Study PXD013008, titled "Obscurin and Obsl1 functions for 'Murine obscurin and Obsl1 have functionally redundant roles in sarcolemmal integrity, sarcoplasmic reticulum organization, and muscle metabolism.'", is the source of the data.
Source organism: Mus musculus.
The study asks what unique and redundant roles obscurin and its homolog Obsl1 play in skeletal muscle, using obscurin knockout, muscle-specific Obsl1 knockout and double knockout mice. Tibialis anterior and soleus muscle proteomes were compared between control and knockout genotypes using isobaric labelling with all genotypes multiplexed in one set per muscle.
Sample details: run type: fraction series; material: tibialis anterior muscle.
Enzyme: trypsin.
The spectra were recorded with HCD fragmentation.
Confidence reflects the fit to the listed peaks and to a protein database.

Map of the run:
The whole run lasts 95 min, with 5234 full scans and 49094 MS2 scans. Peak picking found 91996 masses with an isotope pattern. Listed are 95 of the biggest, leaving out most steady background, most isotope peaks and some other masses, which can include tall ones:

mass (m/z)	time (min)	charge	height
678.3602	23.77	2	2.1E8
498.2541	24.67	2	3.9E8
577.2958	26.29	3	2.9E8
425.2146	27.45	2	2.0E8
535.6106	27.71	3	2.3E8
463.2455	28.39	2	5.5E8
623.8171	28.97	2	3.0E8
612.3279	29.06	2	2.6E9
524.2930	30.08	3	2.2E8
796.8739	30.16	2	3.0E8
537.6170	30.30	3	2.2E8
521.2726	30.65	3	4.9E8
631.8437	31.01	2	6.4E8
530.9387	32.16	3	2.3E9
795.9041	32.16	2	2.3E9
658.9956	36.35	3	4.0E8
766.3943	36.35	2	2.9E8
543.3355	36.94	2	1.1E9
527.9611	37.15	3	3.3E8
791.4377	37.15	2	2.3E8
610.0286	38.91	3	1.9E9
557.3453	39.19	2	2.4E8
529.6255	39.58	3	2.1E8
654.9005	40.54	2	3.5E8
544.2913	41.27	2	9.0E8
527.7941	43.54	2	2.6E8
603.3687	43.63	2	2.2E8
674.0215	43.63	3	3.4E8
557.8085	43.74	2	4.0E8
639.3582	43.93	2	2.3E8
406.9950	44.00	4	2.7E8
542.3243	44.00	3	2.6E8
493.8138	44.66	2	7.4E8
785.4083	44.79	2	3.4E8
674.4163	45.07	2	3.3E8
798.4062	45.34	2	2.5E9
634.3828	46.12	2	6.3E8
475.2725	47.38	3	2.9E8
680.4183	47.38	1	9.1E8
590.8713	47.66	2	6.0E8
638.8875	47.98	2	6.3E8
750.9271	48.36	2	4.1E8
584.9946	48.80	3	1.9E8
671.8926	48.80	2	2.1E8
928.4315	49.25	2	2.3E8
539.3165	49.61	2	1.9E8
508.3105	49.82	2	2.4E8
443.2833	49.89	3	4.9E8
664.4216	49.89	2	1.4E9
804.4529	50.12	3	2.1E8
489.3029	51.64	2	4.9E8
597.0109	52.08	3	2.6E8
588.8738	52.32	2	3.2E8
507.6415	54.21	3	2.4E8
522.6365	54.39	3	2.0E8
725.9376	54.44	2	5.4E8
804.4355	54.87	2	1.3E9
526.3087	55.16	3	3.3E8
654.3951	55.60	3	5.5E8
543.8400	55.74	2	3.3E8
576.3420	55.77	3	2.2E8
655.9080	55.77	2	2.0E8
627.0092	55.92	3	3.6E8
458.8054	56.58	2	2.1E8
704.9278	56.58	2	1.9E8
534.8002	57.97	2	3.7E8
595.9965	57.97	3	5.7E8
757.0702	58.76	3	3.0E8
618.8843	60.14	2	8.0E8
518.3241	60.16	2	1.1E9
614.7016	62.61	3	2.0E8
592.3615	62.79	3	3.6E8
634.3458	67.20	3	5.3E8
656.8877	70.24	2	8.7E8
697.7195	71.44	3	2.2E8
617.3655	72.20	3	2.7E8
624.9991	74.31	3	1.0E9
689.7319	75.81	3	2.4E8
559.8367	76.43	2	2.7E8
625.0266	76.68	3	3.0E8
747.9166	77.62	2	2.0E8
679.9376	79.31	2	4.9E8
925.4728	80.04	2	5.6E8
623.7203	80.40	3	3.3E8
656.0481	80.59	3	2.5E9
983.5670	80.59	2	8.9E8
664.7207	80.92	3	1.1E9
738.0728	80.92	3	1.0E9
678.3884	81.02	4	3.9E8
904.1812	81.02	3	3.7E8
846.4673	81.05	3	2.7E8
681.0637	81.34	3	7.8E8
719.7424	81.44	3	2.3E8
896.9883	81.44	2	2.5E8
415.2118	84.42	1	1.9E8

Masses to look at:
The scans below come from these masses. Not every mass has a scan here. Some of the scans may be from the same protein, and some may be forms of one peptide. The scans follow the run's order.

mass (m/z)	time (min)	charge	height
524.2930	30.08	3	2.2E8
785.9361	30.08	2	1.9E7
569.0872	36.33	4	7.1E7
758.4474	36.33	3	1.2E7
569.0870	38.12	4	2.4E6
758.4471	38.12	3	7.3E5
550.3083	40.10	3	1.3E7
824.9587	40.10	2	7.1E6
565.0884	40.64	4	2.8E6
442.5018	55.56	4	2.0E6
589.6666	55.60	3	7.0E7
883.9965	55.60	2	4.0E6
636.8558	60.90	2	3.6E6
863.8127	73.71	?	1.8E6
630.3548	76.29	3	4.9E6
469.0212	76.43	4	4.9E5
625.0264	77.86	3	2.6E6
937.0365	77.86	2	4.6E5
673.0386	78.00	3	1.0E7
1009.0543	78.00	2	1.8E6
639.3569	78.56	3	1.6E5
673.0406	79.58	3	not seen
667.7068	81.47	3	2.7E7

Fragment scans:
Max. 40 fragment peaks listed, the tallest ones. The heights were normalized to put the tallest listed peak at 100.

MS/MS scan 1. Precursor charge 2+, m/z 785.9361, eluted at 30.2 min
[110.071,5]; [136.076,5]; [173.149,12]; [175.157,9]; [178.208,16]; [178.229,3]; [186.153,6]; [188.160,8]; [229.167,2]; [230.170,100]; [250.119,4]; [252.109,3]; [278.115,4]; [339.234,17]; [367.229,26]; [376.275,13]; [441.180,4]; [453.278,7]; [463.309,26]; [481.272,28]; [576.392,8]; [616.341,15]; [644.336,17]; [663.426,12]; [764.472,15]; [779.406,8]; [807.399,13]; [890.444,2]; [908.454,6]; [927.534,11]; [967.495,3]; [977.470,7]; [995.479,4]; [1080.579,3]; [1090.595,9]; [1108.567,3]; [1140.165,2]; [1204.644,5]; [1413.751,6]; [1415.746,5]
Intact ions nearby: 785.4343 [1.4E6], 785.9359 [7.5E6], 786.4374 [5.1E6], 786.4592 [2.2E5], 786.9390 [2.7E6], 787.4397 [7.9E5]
Candidate peptides:
1. [+229.1629]-HNYYTSISK[+229.1629] (confidence 99%)
Identified fragments:
m/z 230.170: intact tag
m/z 481.272: b2+
m/z 367.229: b1+
m/z 463.309: y2+
m/z 644.336: b3+
m/z 339.234: a1+
m/z 616.341: a3+
m/z 764.472: y5+
m/z 376.275: y1+
m/z 807.399: b4+
m/z 663.426: y4+
m/z 927.534: y6+
m/z 1090.595: y7+
m/z 576.392: y3+
m/z 779.406: a4+
m/z 977.470: b6-H2O+
m/z 453.278: a2+
m/z 908.454: b5+
m/z 110.071: imm. H
m/z 136.076: imm. Y
m/z 1204.644: y8+
m/z 278.115: int. NY
m/z 441.180: int. NYY
m/z 250.119: int. NY-CO
m/z 995.479: b6+
m/z 1108.567: b7+
m/z 890.444: b5-H2O+

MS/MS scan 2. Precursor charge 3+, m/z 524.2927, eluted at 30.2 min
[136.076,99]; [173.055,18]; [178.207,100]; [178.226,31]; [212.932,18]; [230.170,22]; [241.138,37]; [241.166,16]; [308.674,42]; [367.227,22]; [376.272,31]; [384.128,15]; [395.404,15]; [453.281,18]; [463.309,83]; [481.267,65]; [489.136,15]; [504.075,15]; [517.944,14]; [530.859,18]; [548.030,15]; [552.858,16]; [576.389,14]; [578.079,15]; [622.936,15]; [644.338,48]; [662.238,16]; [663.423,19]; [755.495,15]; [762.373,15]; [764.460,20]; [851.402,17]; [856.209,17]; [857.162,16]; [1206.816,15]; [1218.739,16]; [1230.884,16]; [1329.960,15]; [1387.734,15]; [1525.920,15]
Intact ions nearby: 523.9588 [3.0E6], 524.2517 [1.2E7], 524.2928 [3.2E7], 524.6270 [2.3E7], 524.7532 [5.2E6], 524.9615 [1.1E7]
The same neutral mass as scan 1, at another charge and at about the same time. Recurring here: scan 1's b1+, b2+, b3+, y1+, y2+, y3+, y4+ and y5+.
Candidate peptides:
1. [+229.1629]-HNYYTSISK[+229.1629] (confidence 99%)
Identified fragments:
m/z 136.076: imm. Y
m/z 463.309: y2+
m/z 481.267: b2+
m/z 644.338: b3+
m/z 241.138: b2++
m/z 376.272: y1+
m/z 367.227: b1+
m/z 230.170: intact tag
m/z 764.460: y5+
m/z 663.423: y4+
m/z 453.281: a2+
m/z 576.389: y3+

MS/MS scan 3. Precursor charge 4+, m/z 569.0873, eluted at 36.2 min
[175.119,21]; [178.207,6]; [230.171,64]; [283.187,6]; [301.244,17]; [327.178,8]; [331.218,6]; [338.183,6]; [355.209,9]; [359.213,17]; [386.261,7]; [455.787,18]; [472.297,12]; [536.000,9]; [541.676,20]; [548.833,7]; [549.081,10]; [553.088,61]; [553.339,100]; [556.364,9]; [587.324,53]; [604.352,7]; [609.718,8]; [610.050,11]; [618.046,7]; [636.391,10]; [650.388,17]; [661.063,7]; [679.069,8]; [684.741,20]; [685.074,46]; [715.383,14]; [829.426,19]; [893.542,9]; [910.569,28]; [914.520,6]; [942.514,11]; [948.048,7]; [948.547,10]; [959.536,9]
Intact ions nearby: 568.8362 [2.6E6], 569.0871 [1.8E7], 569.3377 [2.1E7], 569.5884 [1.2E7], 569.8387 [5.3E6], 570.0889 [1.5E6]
Candidate peptides:
1. [+229.1629]-ELDQNLK[+229.1629]PTK[+229.1629]PM[+15.9949]R (confidence 95%)
Identified fragments:
m/z 553.339: precursor-CH4SO++++ iso1
m/z 230.171: intact tag
m/z 553.088: precursor-CH4SO++++
m/z 587.324: b3+
m/z 910.569: y6-CH4SO+
m/z 175.119: y1+
m/z 829.426: b5+
m/z 359.213: b1+
m/z 650.388: b7++
m/z 715.383: b4+
m/z 472.297: b2+
m/z 942.514: b6+
m/z 355.209: y3-CH4SO+
m/z 556.364: int. K[+229.1629]PT
m/z 331.218: a1+
m/z 914.520: a6+

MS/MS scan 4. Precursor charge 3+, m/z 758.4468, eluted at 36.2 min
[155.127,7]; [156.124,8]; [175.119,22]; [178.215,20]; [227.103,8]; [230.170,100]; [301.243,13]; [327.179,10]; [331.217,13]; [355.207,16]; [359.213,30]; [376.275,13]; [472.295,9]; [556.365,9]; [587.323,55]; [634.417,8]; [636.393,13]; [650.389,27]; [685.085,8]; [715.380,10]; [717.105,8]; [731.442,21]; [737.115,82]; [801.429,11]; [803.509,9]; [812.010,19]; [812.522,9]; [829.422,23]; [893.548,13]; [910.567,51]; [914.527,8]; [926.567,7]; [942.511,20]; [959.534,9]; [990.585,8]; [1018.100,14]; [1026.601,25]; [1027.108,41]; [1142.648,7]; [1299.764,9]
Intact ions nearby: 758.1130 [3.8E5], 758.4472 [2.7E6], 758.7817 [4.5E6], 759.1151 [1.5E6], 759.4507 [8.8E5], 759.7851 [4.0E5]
The same neutral mass as scan 3, at another charge and at about the same time. Shared peaks include scan 3's b1+, b2+, b3+, b4+, b5+, b6+, b7++ and y1+.
Candidate peptides:
1. [+229.1629]-ELDQNLK[+229.1629]PTK[+229.1629]PM[+15.9949]R (confidence 90%)
Identified fragments:
m/z 230.170: intact tag
m/z 737.115: precursor-CH4SO+++
m/z 587.323: b3+
m/z 910.567: y6-CH4SO+
m/z 359.213: b1+
m/z 650.389: b7++
m/z 829.422: b5+
m/z 175.119: y1+
m/z 942.511: b6+
m/z 355.207: y3-CH4SO+
m/z 331.217: a1+
m/z 801.429: a5+
m/z 715.380: b4+
m/z 556.365: int. K[+229.1629]PT
m/z 1299.764: b7+
m/z 472.295: b2+

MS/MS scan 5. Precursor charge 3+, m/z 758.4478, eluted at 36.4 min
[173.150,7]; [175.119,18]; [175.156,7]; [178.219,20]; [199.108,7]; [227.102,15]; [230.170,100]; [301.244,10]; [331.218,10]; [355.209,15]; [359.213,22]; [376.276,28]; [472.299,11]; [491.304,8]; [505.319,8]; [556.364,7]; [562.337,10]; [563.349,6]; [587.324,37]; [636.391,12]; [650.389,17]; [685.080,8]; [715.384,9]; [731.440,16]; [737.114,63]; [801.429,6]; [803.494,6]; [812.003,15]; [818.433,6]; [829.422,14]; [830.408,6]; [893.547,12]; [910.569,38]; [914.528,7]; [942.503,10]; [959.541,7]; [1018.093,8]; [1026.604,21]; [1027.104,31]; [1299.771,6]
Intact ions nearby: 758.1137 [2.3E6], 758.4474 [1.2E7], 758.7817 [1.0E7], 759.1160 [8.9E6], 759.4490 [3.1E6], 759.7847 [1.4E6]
Same neutral mass as scan 3, at another charge and at about the same time. The peaks in common include scan 3's b1+, b2+, b3+, b4+, b5+, b6+, b7++ and y1+.
Candidate peptides:
1. [+229.1629]-ELDQNLK[+229.1629]PTK[+229.1629]PM[+15.9949]R (confidence 90%)
Identified fragments:
m/z 230.170: intact tag
m/z 737.114: precursor-CH4SO+++
m/z 910.569: y6-CH4SO+
m/z 587.324: b3+
m/z 359.213: b1+
m/z 175.119: y1+
m/z 650.389: b7++
m/z 355.209: y3-CH4SO+
m/z 829.422: b5+
m/z 472.299: b2+
m/z 331.218: a1+
m/z 942.503: b6+
m/z 715.384: b4+
m/z 556.364: int. K[+229.1629]PT
m/z 801.429: a5+
m/z 1299.771: b7+

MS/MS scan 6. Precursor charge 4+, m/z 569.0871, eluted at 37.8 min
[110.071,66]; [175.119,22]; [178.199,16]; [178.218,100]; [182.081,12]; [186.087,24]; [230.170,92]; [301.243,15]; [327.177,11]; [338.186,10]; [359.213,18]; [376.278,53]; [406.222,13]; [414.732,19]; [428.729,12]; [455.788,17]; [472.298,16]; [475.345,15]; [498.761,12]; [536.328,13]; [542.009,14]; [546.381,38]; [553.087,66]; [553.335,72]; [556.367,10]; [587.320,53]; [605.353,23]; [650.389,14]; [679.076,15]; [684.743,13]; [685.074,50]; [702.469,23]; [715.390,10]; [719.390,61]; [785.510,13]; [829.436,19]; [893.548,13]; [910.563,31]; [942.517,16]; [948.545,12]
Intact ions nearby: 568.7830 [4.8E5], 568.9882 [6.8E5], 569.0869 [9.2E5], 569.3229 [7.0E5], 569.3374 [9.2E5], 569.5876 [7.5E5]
The same neutral mass as scan 4, in a different charge state, but 2 min later. Shared peaks include that scan's b1+, b2+, b3+, b4+, b5+, b6+, b7++ and y1+.
Candidate peptides:
1. [+229.1629]-ELDQNLK[+229.1629]PTK[+229.1629]PM[+15.9949]R (confidence 85%)
Identified fragments:
m/z 230.170: intact tag
m/z 553.335: precursor-CH4SO++++ iso1
m/z 553.087: precursor-CH4SO++++
m/z 587.320: b3+
m/z 910.563: y6-CH4SO+
m/z 175.119: y1+
m/z 829.436: b5+
m/z 359.213: b1+
m/z 942.517: b6+
m/z 472.298: b2+
m/z 650.389: b7++
m/z 715.390: b4+

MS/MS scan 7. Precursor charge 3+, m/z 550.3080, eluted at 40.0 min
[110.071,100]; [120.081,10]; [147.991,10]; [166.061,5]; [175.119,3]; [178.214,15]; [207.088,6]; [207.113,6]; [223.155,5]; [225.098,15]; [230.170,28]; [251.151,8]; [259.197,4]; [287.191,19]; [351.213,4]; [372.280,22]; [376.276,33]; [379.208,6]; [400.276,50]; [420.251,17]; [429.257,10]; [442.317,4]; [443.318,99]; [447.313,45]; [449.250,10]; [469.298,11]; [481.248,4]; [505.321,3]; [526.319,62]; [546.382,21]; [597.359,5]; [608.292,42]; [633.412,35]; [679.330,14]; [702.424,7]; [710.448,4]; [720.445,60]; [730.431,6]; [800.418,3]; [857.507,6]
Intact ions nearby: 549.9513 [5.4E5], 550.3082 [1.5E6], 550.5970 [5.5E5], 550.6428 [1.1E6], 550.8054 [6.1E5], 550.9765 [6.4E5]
Candidate peptides:
1. [+229.1629]-GLC[+47.9847]GAIHSSVAK[+229.1629] (confidence 90%)
Identified fragments:
m/z 110.071: imm. H
m/z 720.445: y5+
m/z 400.276: b2+
m/z 447.313: y2+
m/z 608.292: b4+
m/z 633.412: y4+
m/z 376.276: y1+
m/z 230.170: intact tag
m/z 372.280: a2+
m/z 546.382: y3+
m/z 287.191: b1+
m/z 420.251: y6-H2O++
m/z 225.098: int. HS
m/z 679.330: b5+
m/z 429.257: y6++
m/z 251.151: int. IH
m/z 379.208: int. GAIH
m/z 857.507: y6+
m/z 207.088: int. HS-H2O
m/z 223.155: int. IH-CO
m/z 259.197: a1+

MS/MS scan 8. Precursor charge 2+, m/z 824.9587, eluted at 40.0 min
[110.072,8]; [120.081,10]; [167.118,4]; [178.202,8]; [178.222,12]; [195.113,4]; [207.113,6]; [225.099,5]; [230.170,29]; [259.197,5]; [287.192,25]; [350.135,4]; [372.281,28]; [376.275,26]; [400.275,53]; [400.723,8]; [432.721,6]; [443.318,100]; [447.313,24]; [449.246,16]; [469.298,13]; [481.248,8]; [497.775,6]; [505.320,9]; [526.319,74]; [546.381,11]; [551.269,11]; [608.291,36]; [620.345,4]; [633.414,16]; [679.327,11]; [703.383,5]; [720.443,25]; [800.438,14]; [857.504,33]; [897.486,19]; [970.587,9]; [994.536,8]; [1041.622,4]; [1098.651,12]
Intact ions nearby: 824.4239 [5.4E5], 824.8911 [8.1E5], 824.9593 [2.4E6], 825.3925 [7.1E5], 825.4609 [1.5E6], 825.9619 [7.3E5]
Same neutral mass as scan 7, at another charge and at about the same time. The peaks in common include that scan's b4+, b5+, y1+, y2+, y3+, y4+, y5+ and y6+.
Candidate peptides:
1. [+229.1629]-GLC[+47.9847]GAIHSSVAK[+229.1629] (confidence 90%)
Identified fragments:
m/z 400.275: b2+
m/z 608.291: b4+
m/z 857.504: y6+
m/z 230.170: intact tag
m/z 372.281: a2+
m/z 376.275: y1+
m/z 287.192: b1+
m/z 720.443: y5+
m/z 447.313: y2+
m/z 633.414: y4+
m/z 1098.651: y9+
m/z 679.327: b5+
m/z 551.269: b3+
m/z 546.381: y3+
m/z 970.587: y7+
m/z 110.072: imm. H
m/z 259.197: a1+
m/z 225.099: int. HS
m/z 1041.622: y8+

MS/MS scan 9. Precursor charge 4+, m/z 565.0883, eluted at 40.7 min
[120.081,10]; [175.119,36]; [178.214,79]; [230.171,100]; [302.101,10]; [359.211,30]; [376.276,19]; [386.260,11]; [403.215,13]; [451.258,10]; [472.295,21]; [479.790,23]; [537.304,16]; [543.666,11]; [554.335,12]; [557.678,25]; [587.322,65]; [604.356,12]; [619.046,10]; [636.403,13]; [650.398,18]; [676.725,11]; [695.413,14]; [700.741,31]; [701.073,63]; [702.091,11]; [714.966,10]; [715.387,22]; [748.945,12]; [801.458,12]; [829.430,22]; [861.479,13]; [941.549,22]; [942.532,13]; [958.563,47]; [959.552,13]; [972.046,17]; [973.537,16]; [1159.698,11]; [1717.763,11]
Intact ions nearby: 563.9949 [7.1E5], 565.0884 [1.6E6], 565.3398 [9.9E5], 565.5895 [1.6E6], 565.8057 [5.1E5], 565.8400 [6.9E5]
Against scan 4, the neutral mass is about 15.99 Da lighter. Shared peaks include scan 4's b1+, b2+, b3+, b4+, b5+, b7++ and y1+.
Candidate peptides:
1. [+229.1629]-ELDQNLK[+229.1629]PTK[+229.1629]PMR (confidence 99%)
Identified fragments:
m/z 230.171: intact tag
m/z 587.322: b3+
m/z 958.563: y6+
m/z 175.119: y1+
m/z 359.211: b1+
m/z 557.678: y10+++
m/z 479.790: y6++
m/z 829.430: b5+
m/z 715.387: b4+
m/z 941.549: y6-NH3+
m/z 472.295: b2+
m/z 650.398: b7++
m/z 403.215: y3+
m/z 619.046: b10+++
m/z 714.966: y8++

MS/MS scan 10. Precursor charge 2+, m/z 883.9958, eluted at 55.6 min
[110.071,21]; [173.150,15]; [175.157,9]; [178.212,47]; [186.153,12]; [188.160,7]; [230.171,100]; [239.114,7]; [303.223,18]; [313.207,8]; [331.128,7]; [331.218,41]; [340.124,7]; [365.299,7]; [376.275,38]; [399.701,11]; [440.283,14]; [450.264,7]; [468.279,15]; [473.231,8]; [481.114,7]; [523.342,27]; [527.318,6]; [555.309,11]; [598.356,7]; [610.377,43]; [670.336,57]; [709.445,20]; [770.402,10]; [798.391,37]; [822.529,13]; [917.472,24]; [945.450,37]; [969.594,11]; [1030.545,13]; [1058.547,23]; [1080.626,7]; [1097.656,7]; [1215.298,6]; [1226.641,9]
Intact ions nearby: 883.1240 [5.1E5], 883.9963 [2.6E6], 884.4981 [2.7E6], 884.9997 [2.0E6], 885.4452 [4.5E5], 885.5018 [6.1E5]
Candidate peptides:
1. [+229.1629]-THSDQFLVSFK[+229.1629] (confidence 99%)
Identified fragments:
m/z 230.171: intact tag
m/z 670.336: b4+
m/z 610.377: y3+
m/z 331.218: b1+
m/z 376.275: y1+
m/z 798.391: b5+
m/z 523.342: y2+
m/z 1058.547: b7+
m/z 110.071: imm. H
m/z 709.445: y4+
m/z 303.223: a1+
m/z 468.279: b2+
m/z 440.283: a2+
m/z 822.529: y5+
m/z 1030.545: a7+
m/z 555.309: b3+
m/z 399.701: b5++
m/z 969.594: y6+
m/z 770.402: a5+
m/z 1226.641: b9-H2O+
m/z 473.231: b6++
m/z 450.264: b2-H2O+
m/z 340.124: int. HSD
m/z 1097.656: y7+
m/z 1080.626: y7-NH3+
m/z 527.318: a3+

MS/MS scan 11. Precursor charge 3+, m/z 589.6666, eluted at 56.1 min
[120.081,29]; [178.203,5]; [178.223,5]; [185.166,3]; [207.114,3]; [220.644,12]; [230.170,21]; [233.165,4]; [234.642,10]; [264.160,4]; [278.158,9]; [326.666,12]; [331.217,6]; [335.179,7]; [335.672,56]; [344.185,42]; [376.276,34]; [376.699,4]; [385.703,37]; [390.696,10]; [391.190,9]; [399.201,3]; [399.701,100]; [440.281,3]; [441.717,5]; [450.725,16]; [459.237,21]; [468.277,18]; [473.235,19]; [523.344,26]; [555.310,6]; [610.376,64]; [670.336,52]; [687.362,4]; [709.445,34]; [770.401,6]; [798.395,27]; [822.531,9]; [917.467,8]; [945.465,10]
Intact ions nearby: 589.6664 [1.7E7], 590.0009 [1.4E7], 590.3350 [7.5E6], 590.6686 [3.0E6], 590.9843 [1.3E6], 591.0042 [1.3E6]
The same neutral mass as scan 10, at another charge and at about the same time. The peaks in common include scan 10's b5+, b5++, b6++, y1+, y2+, y3+, y4+ and y5+.
Candidate peptides:
1. [+229.1629]-THSDQFLVSFK[+229.1629] (confidence 99%)
Identified fragments:
m/z 399.701: b5++
m/z 610.376: y3+
m/z 335.672: b4++
m/z 670.336: b4+
m/z 709.445: y4+
m/z 376.276: y1+
m/z 120.081: imm. F
m/z 798.395: b5+
m/z 523.344: y2+
m/z 230.170: intact tag
m/z 473.235: b6++
m/z 468.277: b2+
m/z 326.666: b4-H2O++
m/z 234.642: b2++
m/z 945.465: b6+
m/z 390.696: b5-H2O++
m/z 278.158: b3++
m/z 822.531: y5+
m/z 391.190: b5-NH3++
m/z 917.467: a6+
m/z 770.401: a5+
m/z 555.310: b3+
m/z 331.217: b1+
m/z 687.362: b10-H2O++
m/z 440.281: a2+

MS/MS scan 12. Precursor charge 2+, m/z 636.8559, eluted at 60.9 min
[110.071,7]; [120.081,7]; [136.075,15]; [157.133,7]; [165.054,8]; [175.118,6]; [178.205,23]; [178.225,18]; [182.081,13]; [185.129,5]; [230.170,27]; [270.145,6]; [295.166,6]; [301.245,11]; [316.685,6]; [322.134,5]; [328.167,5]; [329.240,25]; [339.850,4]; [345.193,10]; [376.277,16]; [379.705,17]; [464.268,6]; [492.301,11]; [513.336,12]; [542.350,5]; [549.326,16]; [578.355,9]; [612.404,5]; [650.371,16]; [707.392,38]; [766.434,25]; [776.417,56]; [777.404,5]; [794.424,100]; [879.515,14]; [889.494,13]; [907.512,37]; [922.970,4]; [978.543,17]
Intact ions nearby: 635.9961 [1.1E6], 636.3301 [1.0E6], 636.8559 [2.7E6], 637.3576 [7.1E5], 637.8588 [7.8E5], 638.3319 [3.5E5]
Candidate peptides:
1. [+229.1629]-VYGTGSLALY (confidence 99%)
Identified fragments:
m/z 794.424: b6+
m/z 776.417: b6-H2O+
m/z 707.392: b5+
m/z 907.512: b7+
m/z 230.170: intact tag
m/z 329.240: b1+
m/z 766.434: a6+
m/z 978.543: b8+
m/z 650.371: b4+
m/z 549.326: b3+
m/z 136.075: imm. Y
m/z 879.515: a7+
m/z 182.081: y1+
m/z 889.494: b7-H2O+
m/z 301.245: a1+
m/z 492.301: b2+
m/z 157.133: int. LA-CO
m/z 295.166: y2+
m/z 185.129: int. LA

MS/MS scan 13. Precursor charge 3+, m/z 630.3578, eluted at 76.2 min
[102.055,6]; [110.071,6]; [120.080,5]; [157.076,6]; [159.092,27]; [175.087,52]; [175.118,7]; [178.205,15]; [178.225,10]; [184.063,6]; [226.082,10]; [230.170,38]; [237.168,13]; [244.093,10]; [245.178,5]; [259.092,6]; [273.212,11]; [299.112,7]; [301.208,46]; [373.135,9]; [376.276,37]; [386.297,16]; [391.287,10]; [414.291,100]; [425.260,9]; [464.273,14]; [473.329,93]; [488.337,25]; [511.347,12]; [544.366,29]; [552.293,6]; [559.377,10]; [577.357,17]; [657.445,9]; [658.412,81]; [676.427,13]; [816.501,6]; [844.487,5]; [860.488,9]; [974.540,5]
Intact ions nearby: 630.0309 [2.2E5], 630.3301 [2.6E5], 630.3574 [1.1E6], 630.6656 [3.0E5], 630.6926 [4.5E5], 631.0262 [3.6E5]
Candidate peptides:
1. [+229.1629]-ALPFW[+15.9949]NEEIAPK[+229.1629] (confidence 75%)
Identified fragments:
m/z 414.291: b2+
m/z 473.329: y2+
m/z 658.412: b4+
m/z 301.208: b1+
m/z 230.170: intact tag
m/z 376.276: y1+
m/z 544.366: y3+
m/z 159.092: imm. W
m/z 386.297: a2+
m/z 237.168: y2++
m/z 511.347: b3+
m/z 273.212: a1+
m/z 226.082: int. NE-H2O
m/z 244.093: int. NE
m/z 860.488: b5+
m/z 373.135: int. NEE
m/z 657.445: y4+
m/z 102.055: imm. E
m/z 259.092: int. EE
m/z 120.080: imm. F
m/z 974.540: b6+

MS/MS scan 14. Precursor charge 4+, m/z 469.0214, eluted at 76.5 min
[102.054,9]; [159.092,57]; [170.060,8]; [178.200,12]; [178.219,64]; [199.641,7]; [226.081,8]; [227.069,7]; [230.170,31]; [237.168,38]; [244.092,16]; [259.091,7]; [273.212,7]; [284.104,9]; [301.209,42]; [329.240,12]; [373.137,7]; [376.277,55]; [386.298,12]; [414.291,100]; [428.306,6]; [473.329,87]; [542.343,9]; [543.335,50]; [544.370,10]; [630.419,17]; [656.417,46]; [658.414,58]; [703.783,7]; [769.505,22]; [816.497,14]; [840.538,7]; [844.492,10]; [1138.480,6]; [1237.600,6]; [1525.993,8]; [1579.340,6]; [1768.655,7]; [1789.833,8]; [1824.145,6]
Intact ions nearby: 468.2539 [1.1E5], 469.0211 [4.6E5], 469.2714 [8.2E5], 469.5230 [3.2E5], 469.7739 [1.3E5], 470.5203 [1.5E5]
Candidate peptides:
1. [+229.1629]-ALPFWNEEIAPK[+229.1629] (confidence 99%)
Identified fragments:
m/z 414.291: b2+
m/z 473.329: y2+
m/z 658.414: b4+
m/z 159.092: imm. W
m/z 376.277: y1+
m/z 301.209: b1+
m/z 237.168: y2++
m/z 230.170: intact tag
m/z 630.419: a4+
m/z 244.092: int. NE
m/z 816.497: a5+
m/z 386.298: a2+
m/z 844.492: b5+
m/z 544.370: y3+
m/z 102.054: imm. E
m/z 226.081: int. NE-H2O
m/z 259.091: int. EE
m/z 273.212: a1+
m/z 373.137: int. NEE

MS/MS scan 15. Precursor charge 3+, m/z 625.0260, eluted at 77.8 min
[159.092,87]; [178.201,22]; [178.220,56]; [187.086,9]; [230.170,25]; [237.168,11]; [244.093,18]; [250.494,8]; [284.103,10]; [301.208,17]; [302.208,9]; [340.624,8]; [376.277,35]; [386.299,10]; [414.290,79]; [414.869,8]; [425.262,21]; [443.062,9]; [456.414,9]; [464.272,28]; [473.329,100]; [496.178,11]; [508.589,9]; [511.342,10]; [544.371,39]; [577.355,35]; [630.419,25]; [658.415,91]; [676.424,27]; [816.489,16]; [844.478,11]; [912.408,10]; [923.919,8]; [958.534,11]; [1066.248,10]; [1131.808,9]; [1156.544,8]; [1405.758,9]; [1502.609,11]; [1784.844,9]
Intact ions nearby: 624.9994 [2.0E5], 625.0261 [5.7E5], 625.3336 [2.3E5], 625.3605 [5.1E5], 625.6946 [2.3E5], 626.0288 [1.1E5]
Same neutral mass as scan 14, in a different charge state. Recurring here: scan 14's b1+, b2+, b4+, b5+, y1+, y2+, y2++ and y3+.
Candidate peptides:
1. [+229.1629]-ALPFWNEEIAPK[+229.1629] (confidence 99%)
Identified fragments:
m/z 473.329: y2+
m/z 658.415: b4+
m/z 159.092: imm. W
m/z 414.290: b2+
m/z 544.371: y3+
m/z 376.277: y1+
m/z 230.170: intact tag
m/z 630.419: a4+
m/z 244.093: int. NE
m/z 301.208: b1+
m/z 958.534: b6+
m/z 844.478: b5+
m/z 237.168: y2++
m/z 511.342: b3+
m/z 386.299: a2+

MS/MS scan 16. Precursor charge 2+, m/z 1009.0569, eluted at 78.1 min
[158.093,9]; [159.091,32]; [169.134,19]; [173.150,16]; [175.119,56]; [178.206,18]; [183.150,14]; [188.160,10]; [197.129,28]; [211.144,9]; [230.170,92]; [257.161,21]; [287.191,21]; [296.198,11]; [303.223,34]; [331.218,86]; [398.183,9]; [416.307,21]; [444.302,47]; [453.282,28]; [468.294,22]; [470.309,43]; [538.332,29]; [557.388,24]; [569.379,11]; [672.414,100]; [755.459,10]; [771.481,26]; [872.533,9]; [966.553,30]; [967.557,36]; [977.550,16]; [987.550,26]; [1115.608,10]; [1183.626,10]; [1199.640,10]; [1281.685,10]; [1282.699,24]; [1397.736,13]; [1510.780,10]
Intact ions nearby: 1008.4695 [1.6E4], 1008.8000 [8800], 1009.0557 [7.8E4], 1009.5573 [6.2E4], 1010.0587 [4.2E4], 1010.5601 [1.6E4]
Candidate peptides:
1. [+229.1629]-TILDVTDQM[+15.9949]WVPVVR (confidence 98%)
Identified fragments:
m/z 672.414: b4+
m/z 230.170: intact tag
m/z 331.218: b1+
m/z 175.119: y1+
m/z 444.302: b2+
m/z 470.309: y4+
m/z 967.557: y8-CH4SO+ iso1
m/z 303.223: a1+
m/z 159.091: imm. W
m/z 966.553: y8-CH4SO+
m/z 453.282: y4-NH3+
m/z 197.129: int. VP
m/z 987.550: b7+
m/z 771.481: b5+
m/z 557.388: b3+
m/z 416.307: a2+
m/z 257.161: y2-NH3+
m/z 169.134: int. VP-CO
m/z 296.198: int. VPV
m/z 569.379: y5+
m/z 755.459: y6+
m/z 1115.608: b8+
m/z 872.533: b6+
m/z 158.093: y1-NH3+

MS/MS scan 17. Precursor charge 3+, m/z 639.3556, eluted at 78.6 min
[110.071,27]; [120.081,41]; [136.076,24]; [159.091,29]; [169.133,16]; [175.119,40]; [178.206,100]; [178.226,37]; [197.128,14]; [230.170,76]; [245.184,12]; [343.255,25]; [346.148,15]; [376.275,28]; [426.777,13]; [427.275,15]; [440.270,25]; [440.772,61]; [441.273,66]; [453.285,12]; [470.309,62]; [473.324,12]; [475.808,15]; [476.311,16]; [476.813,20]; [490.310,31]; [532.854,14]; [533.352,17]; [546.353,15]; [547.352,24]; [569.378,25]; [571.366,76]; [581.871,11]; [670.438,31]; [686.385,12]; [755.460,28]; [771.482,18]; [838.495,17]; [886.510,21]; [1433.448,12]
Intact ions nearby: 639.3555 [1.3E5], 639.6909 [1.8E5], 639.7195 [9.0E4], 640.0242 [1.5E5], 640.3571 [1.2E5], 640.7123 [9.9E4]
Compared with scan 16, the neutral mass is about 101.05 Da lighter. Shared peaks include that scan's y1+, y4+, y5+ and y6+. Shifted by that mass: scan 16's b2+ to 343.255 (b1+ here), b4+ to 571.366 (b3+ here), b5+ to 670.438 (b4+ here), b6+ to 771.482 (b5+ here), b7+ to 886.510 (b6+ here).
Candidate peptides:
1. [+229.1629]-ILDVTDQM[+15.9949]WVPVVR (confidence 99%)
Identified fragments:
m/z 230.170: intact tag
m/z 571.366: b3+
m/z 470.309: y4+
m/z 175.119: y1+
m/z 670.438: b4+
m/z 159.091: imm. W
m/z 755.460: y6+
m/z 569.378: y5+
m/z 343.255: b1+
m/z 886.510: b6+
m/z 771.482: b5+
m/z 838.495: y7-CH4SO+
m/z 453.285: y4-NH3+

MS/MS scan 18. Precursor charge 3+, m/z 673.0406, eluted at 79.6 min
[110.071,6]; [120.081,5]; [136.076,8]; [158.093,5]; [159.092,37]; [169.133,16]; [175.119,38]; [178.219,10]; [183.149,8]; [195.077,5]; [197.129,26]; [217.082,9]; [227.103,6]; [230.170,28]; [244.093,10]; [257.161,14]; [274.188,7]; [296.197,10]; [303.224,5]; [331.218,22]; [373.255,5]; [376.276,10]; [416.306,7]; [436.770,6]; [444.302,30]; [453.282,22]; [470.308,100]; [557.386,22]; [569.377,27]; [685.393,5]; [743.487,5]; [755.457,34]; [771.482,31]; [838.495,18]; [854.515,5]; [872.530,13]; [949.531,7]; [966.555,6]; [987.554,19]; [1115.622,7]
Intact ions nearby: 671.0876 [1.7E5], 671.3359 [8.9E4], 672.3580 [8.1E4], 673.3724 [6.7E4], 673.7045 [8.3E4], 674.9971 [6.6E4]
The same neutral mass as scan 16, at another charge. Shared peaks include that scan's b5+, b6+, b7+, b8+, y1+, y4+, y5+ and y6+.
Candidate peptides:
1. [+229.1629]-TILDVTDQM[+15.9949]WVPVVR (confidence 99%)
Identified fragments:
m/z 470.308: y4+
m/z 175.119: y1+
m/z 159.092: imm. W
m/z 755.457: y6+
m/z 771.482: b5+
m/z 444.302: b2+
m/z 230.170: intact tag
m/z 569.377: y5+
m/z 197.129: int. VP
m/z 331.218: b1+
m/z 453.282: y4-NH3+
m/z 557.386: b3+
m/z 987.554: b7+
m/z 838.495: y7-CH4SO+
m/z 169.133: int. VP-CO
m/z 257.161: y2-NH3+
m/z 872.530: b6+
m/z 296.197: int. VPV
m/z 244.093: int. DQ
m/z 217.082: int. TD
m/z 1115.622: b8+
m/z 416.306: a2+
m/z 274.188: y2+
m/z 966.555: y8-CH4SO+
m/z 373.255: y3+
m/z 158.093: y1-NH3+
m/z 743.487: a5+
m/z 303.224: a1+
m/z 854.515: b6-H2O+

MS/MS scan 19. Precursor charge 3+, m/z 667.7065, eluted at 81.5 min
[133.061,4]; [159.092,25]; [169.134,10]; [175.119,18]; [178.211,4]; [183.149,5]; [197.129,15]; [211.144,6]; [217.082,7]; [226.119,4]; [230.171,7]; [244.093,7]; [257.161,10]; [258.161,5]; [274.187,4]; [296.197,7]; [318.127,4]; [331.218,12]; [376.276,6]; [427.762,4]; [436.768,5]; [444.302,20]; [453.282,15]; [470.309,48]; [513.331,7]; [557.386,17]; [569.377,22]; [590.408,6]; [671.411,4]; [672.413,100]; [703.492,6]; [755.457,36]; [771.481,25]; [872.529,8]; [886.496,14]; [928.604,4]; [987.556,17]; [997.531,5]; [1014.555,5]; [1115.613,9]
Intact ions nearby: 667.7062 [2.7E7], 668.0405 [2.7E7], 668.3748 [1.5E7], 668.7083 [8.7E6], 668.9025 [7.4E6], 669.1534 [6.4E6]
Against scan 16, the neutral mass is about 16.00 Da lighter. The peaks in common include scan 16's b5+, b6+, b7+, b8+, y1+, y4+, y5+ and y6+.
Candidate peptides:
1. [+229.1629]-TILDVTDQMWVPVVR (confidence 99%)
Identified fragments:
m/z 672.413: b4+
m/z 470.309: y4+
m/z 755.457: y6+
m/z 159.092: imm. W
m/z 771.481: b5+
m/z 569.377: y5+
m/z 444.302: b2+
m/z 175.119: y1+
m/z 987.556: b7+
m/z 557.386: b3+
m/z 453.282: y4-NH3+
m/z 197.129: int. VP
m/z 886.496: y7+
m/z 331.218: b1+
m/z 169.134: int. VP-CO
m/z 257.161: y2-NH3+
m/z 1115.613: b8+
m/z 872.529: b6+
m/z 296.197: int. VPV
m/z 217.082: int. TD
m/z 244.093: int. DQ
m/z 230.171: intact tag
m/z 997.531: y8-NH3+
m/z 1014.555: y8+
m/z 274.187: y2+
m/z 318.127: int. MW

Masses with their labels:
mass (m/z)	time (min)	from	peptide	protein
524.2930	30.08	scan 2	[+229.1629]-HNYYTSISK[+229.1629]	Pgam2
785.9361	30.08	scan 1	[+229.1629]-HNYYTSISK[+229.1629]	Pgam2
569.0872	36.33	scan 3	[+229.1629]-ELDQNLK[+229.1629]PTK[+229.1629]PM[+15.9949]R	Pgam2
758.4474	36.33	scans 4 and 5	[+229.1629]-ELDQNLK[+229.1629]PTK[+229.1629]PM[+15.9949]R	Pgam2
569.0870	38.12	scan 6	[+229.1629]-ELDQNLK[+229.1629]PTK[+229.1629]PM[+15.9949]R	Pgam2
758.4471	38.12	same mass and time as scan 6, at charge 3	[+229.1629]-ELDQNLK[+229.1629]PTK[+229.1629]PM[+15.9949]R	Pgam2
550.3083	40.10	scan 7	[+229.1629]-GLC[+47.9847]GAIHSSVAK[+229.1629]	Atp5f1c
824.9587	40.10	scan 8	[+229.1629]-GLC[+47.9847]GAIHSSVAK[+229.1629]	Atp5f1c
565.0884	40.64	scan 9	[+229.1629]-ELDQNLK[+229.1629]PTK[+229.1629]PMR	Pgam2
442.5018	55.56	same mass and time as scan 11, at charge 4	[+229.1629]-THSDQFLVSFK[+229.1629]	Atp5f1c
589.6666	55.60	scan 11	[+229.1629]-THSDQFLVSFK[+229.1629]	Atp5f1c
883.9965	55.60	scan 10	[+229.1629]-THSDQFLVSFK[+229.1629]	Atp5f1c
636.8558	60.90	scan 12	[+229.1629]-VYGTGSLALY	Atp5f1c
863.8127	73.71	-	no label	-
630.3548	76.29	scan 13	[+229.1629]-ALPFW[+15.9949]NEEIAPK[+229.1629] (uncertain)	Pgam2, if the peptide is right
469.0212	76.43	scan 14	[+229.1629]-ALPFWNEEIAPK[+229.1629]	Pgam2
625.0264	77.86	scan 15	[+229.1629]-ALPFWNEEIAPK[+229.1629]	Pgam2
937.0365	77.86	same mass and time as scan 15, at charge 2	[+229.1629]-ALPFWNEEIAPK[+229.1629]	Pgam2
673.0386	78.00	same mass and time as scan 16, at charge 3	[+229.1629]-TILDVTDQM[+15.9949]WVPVVR	Pgam2
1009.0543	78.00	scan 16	[+229.1629]-TILDVTDQM[+15.9949]WVPVVR	Pgam2
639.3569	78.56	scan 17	[+229.1629]-ILDVTDQM[+15.9949]WVPVVR	Pgam2
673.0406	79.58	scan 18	[+229.1629]-TILDVTDQM[+15.9949]WVPVVR	Pgam2
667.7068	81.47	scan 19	[+229.1629]-TILDVTDQMWVPVVR	Pgam2

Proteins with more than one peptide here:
- Scans 1, 2, 3, 4, 5, 6, 9, 14, 15, 16, 17, 18 and 19: 5 peptides of Phosphoglycerate mutase 2 (Pgam2, O70250). These scans cover residues 69-83, 130-138, 163-174 and 219-231 of its 253 residues. Scan 13 may belong here too.
- Scans 7, 8, 10, 11 and 12: 3 peptides of ATP synthase F(1) complex subunit gamma, mitochondrial (Atp5f1c, Q91VR2). These scans cover residues 68-77, 101-112 and 144-154 of its 298 residues.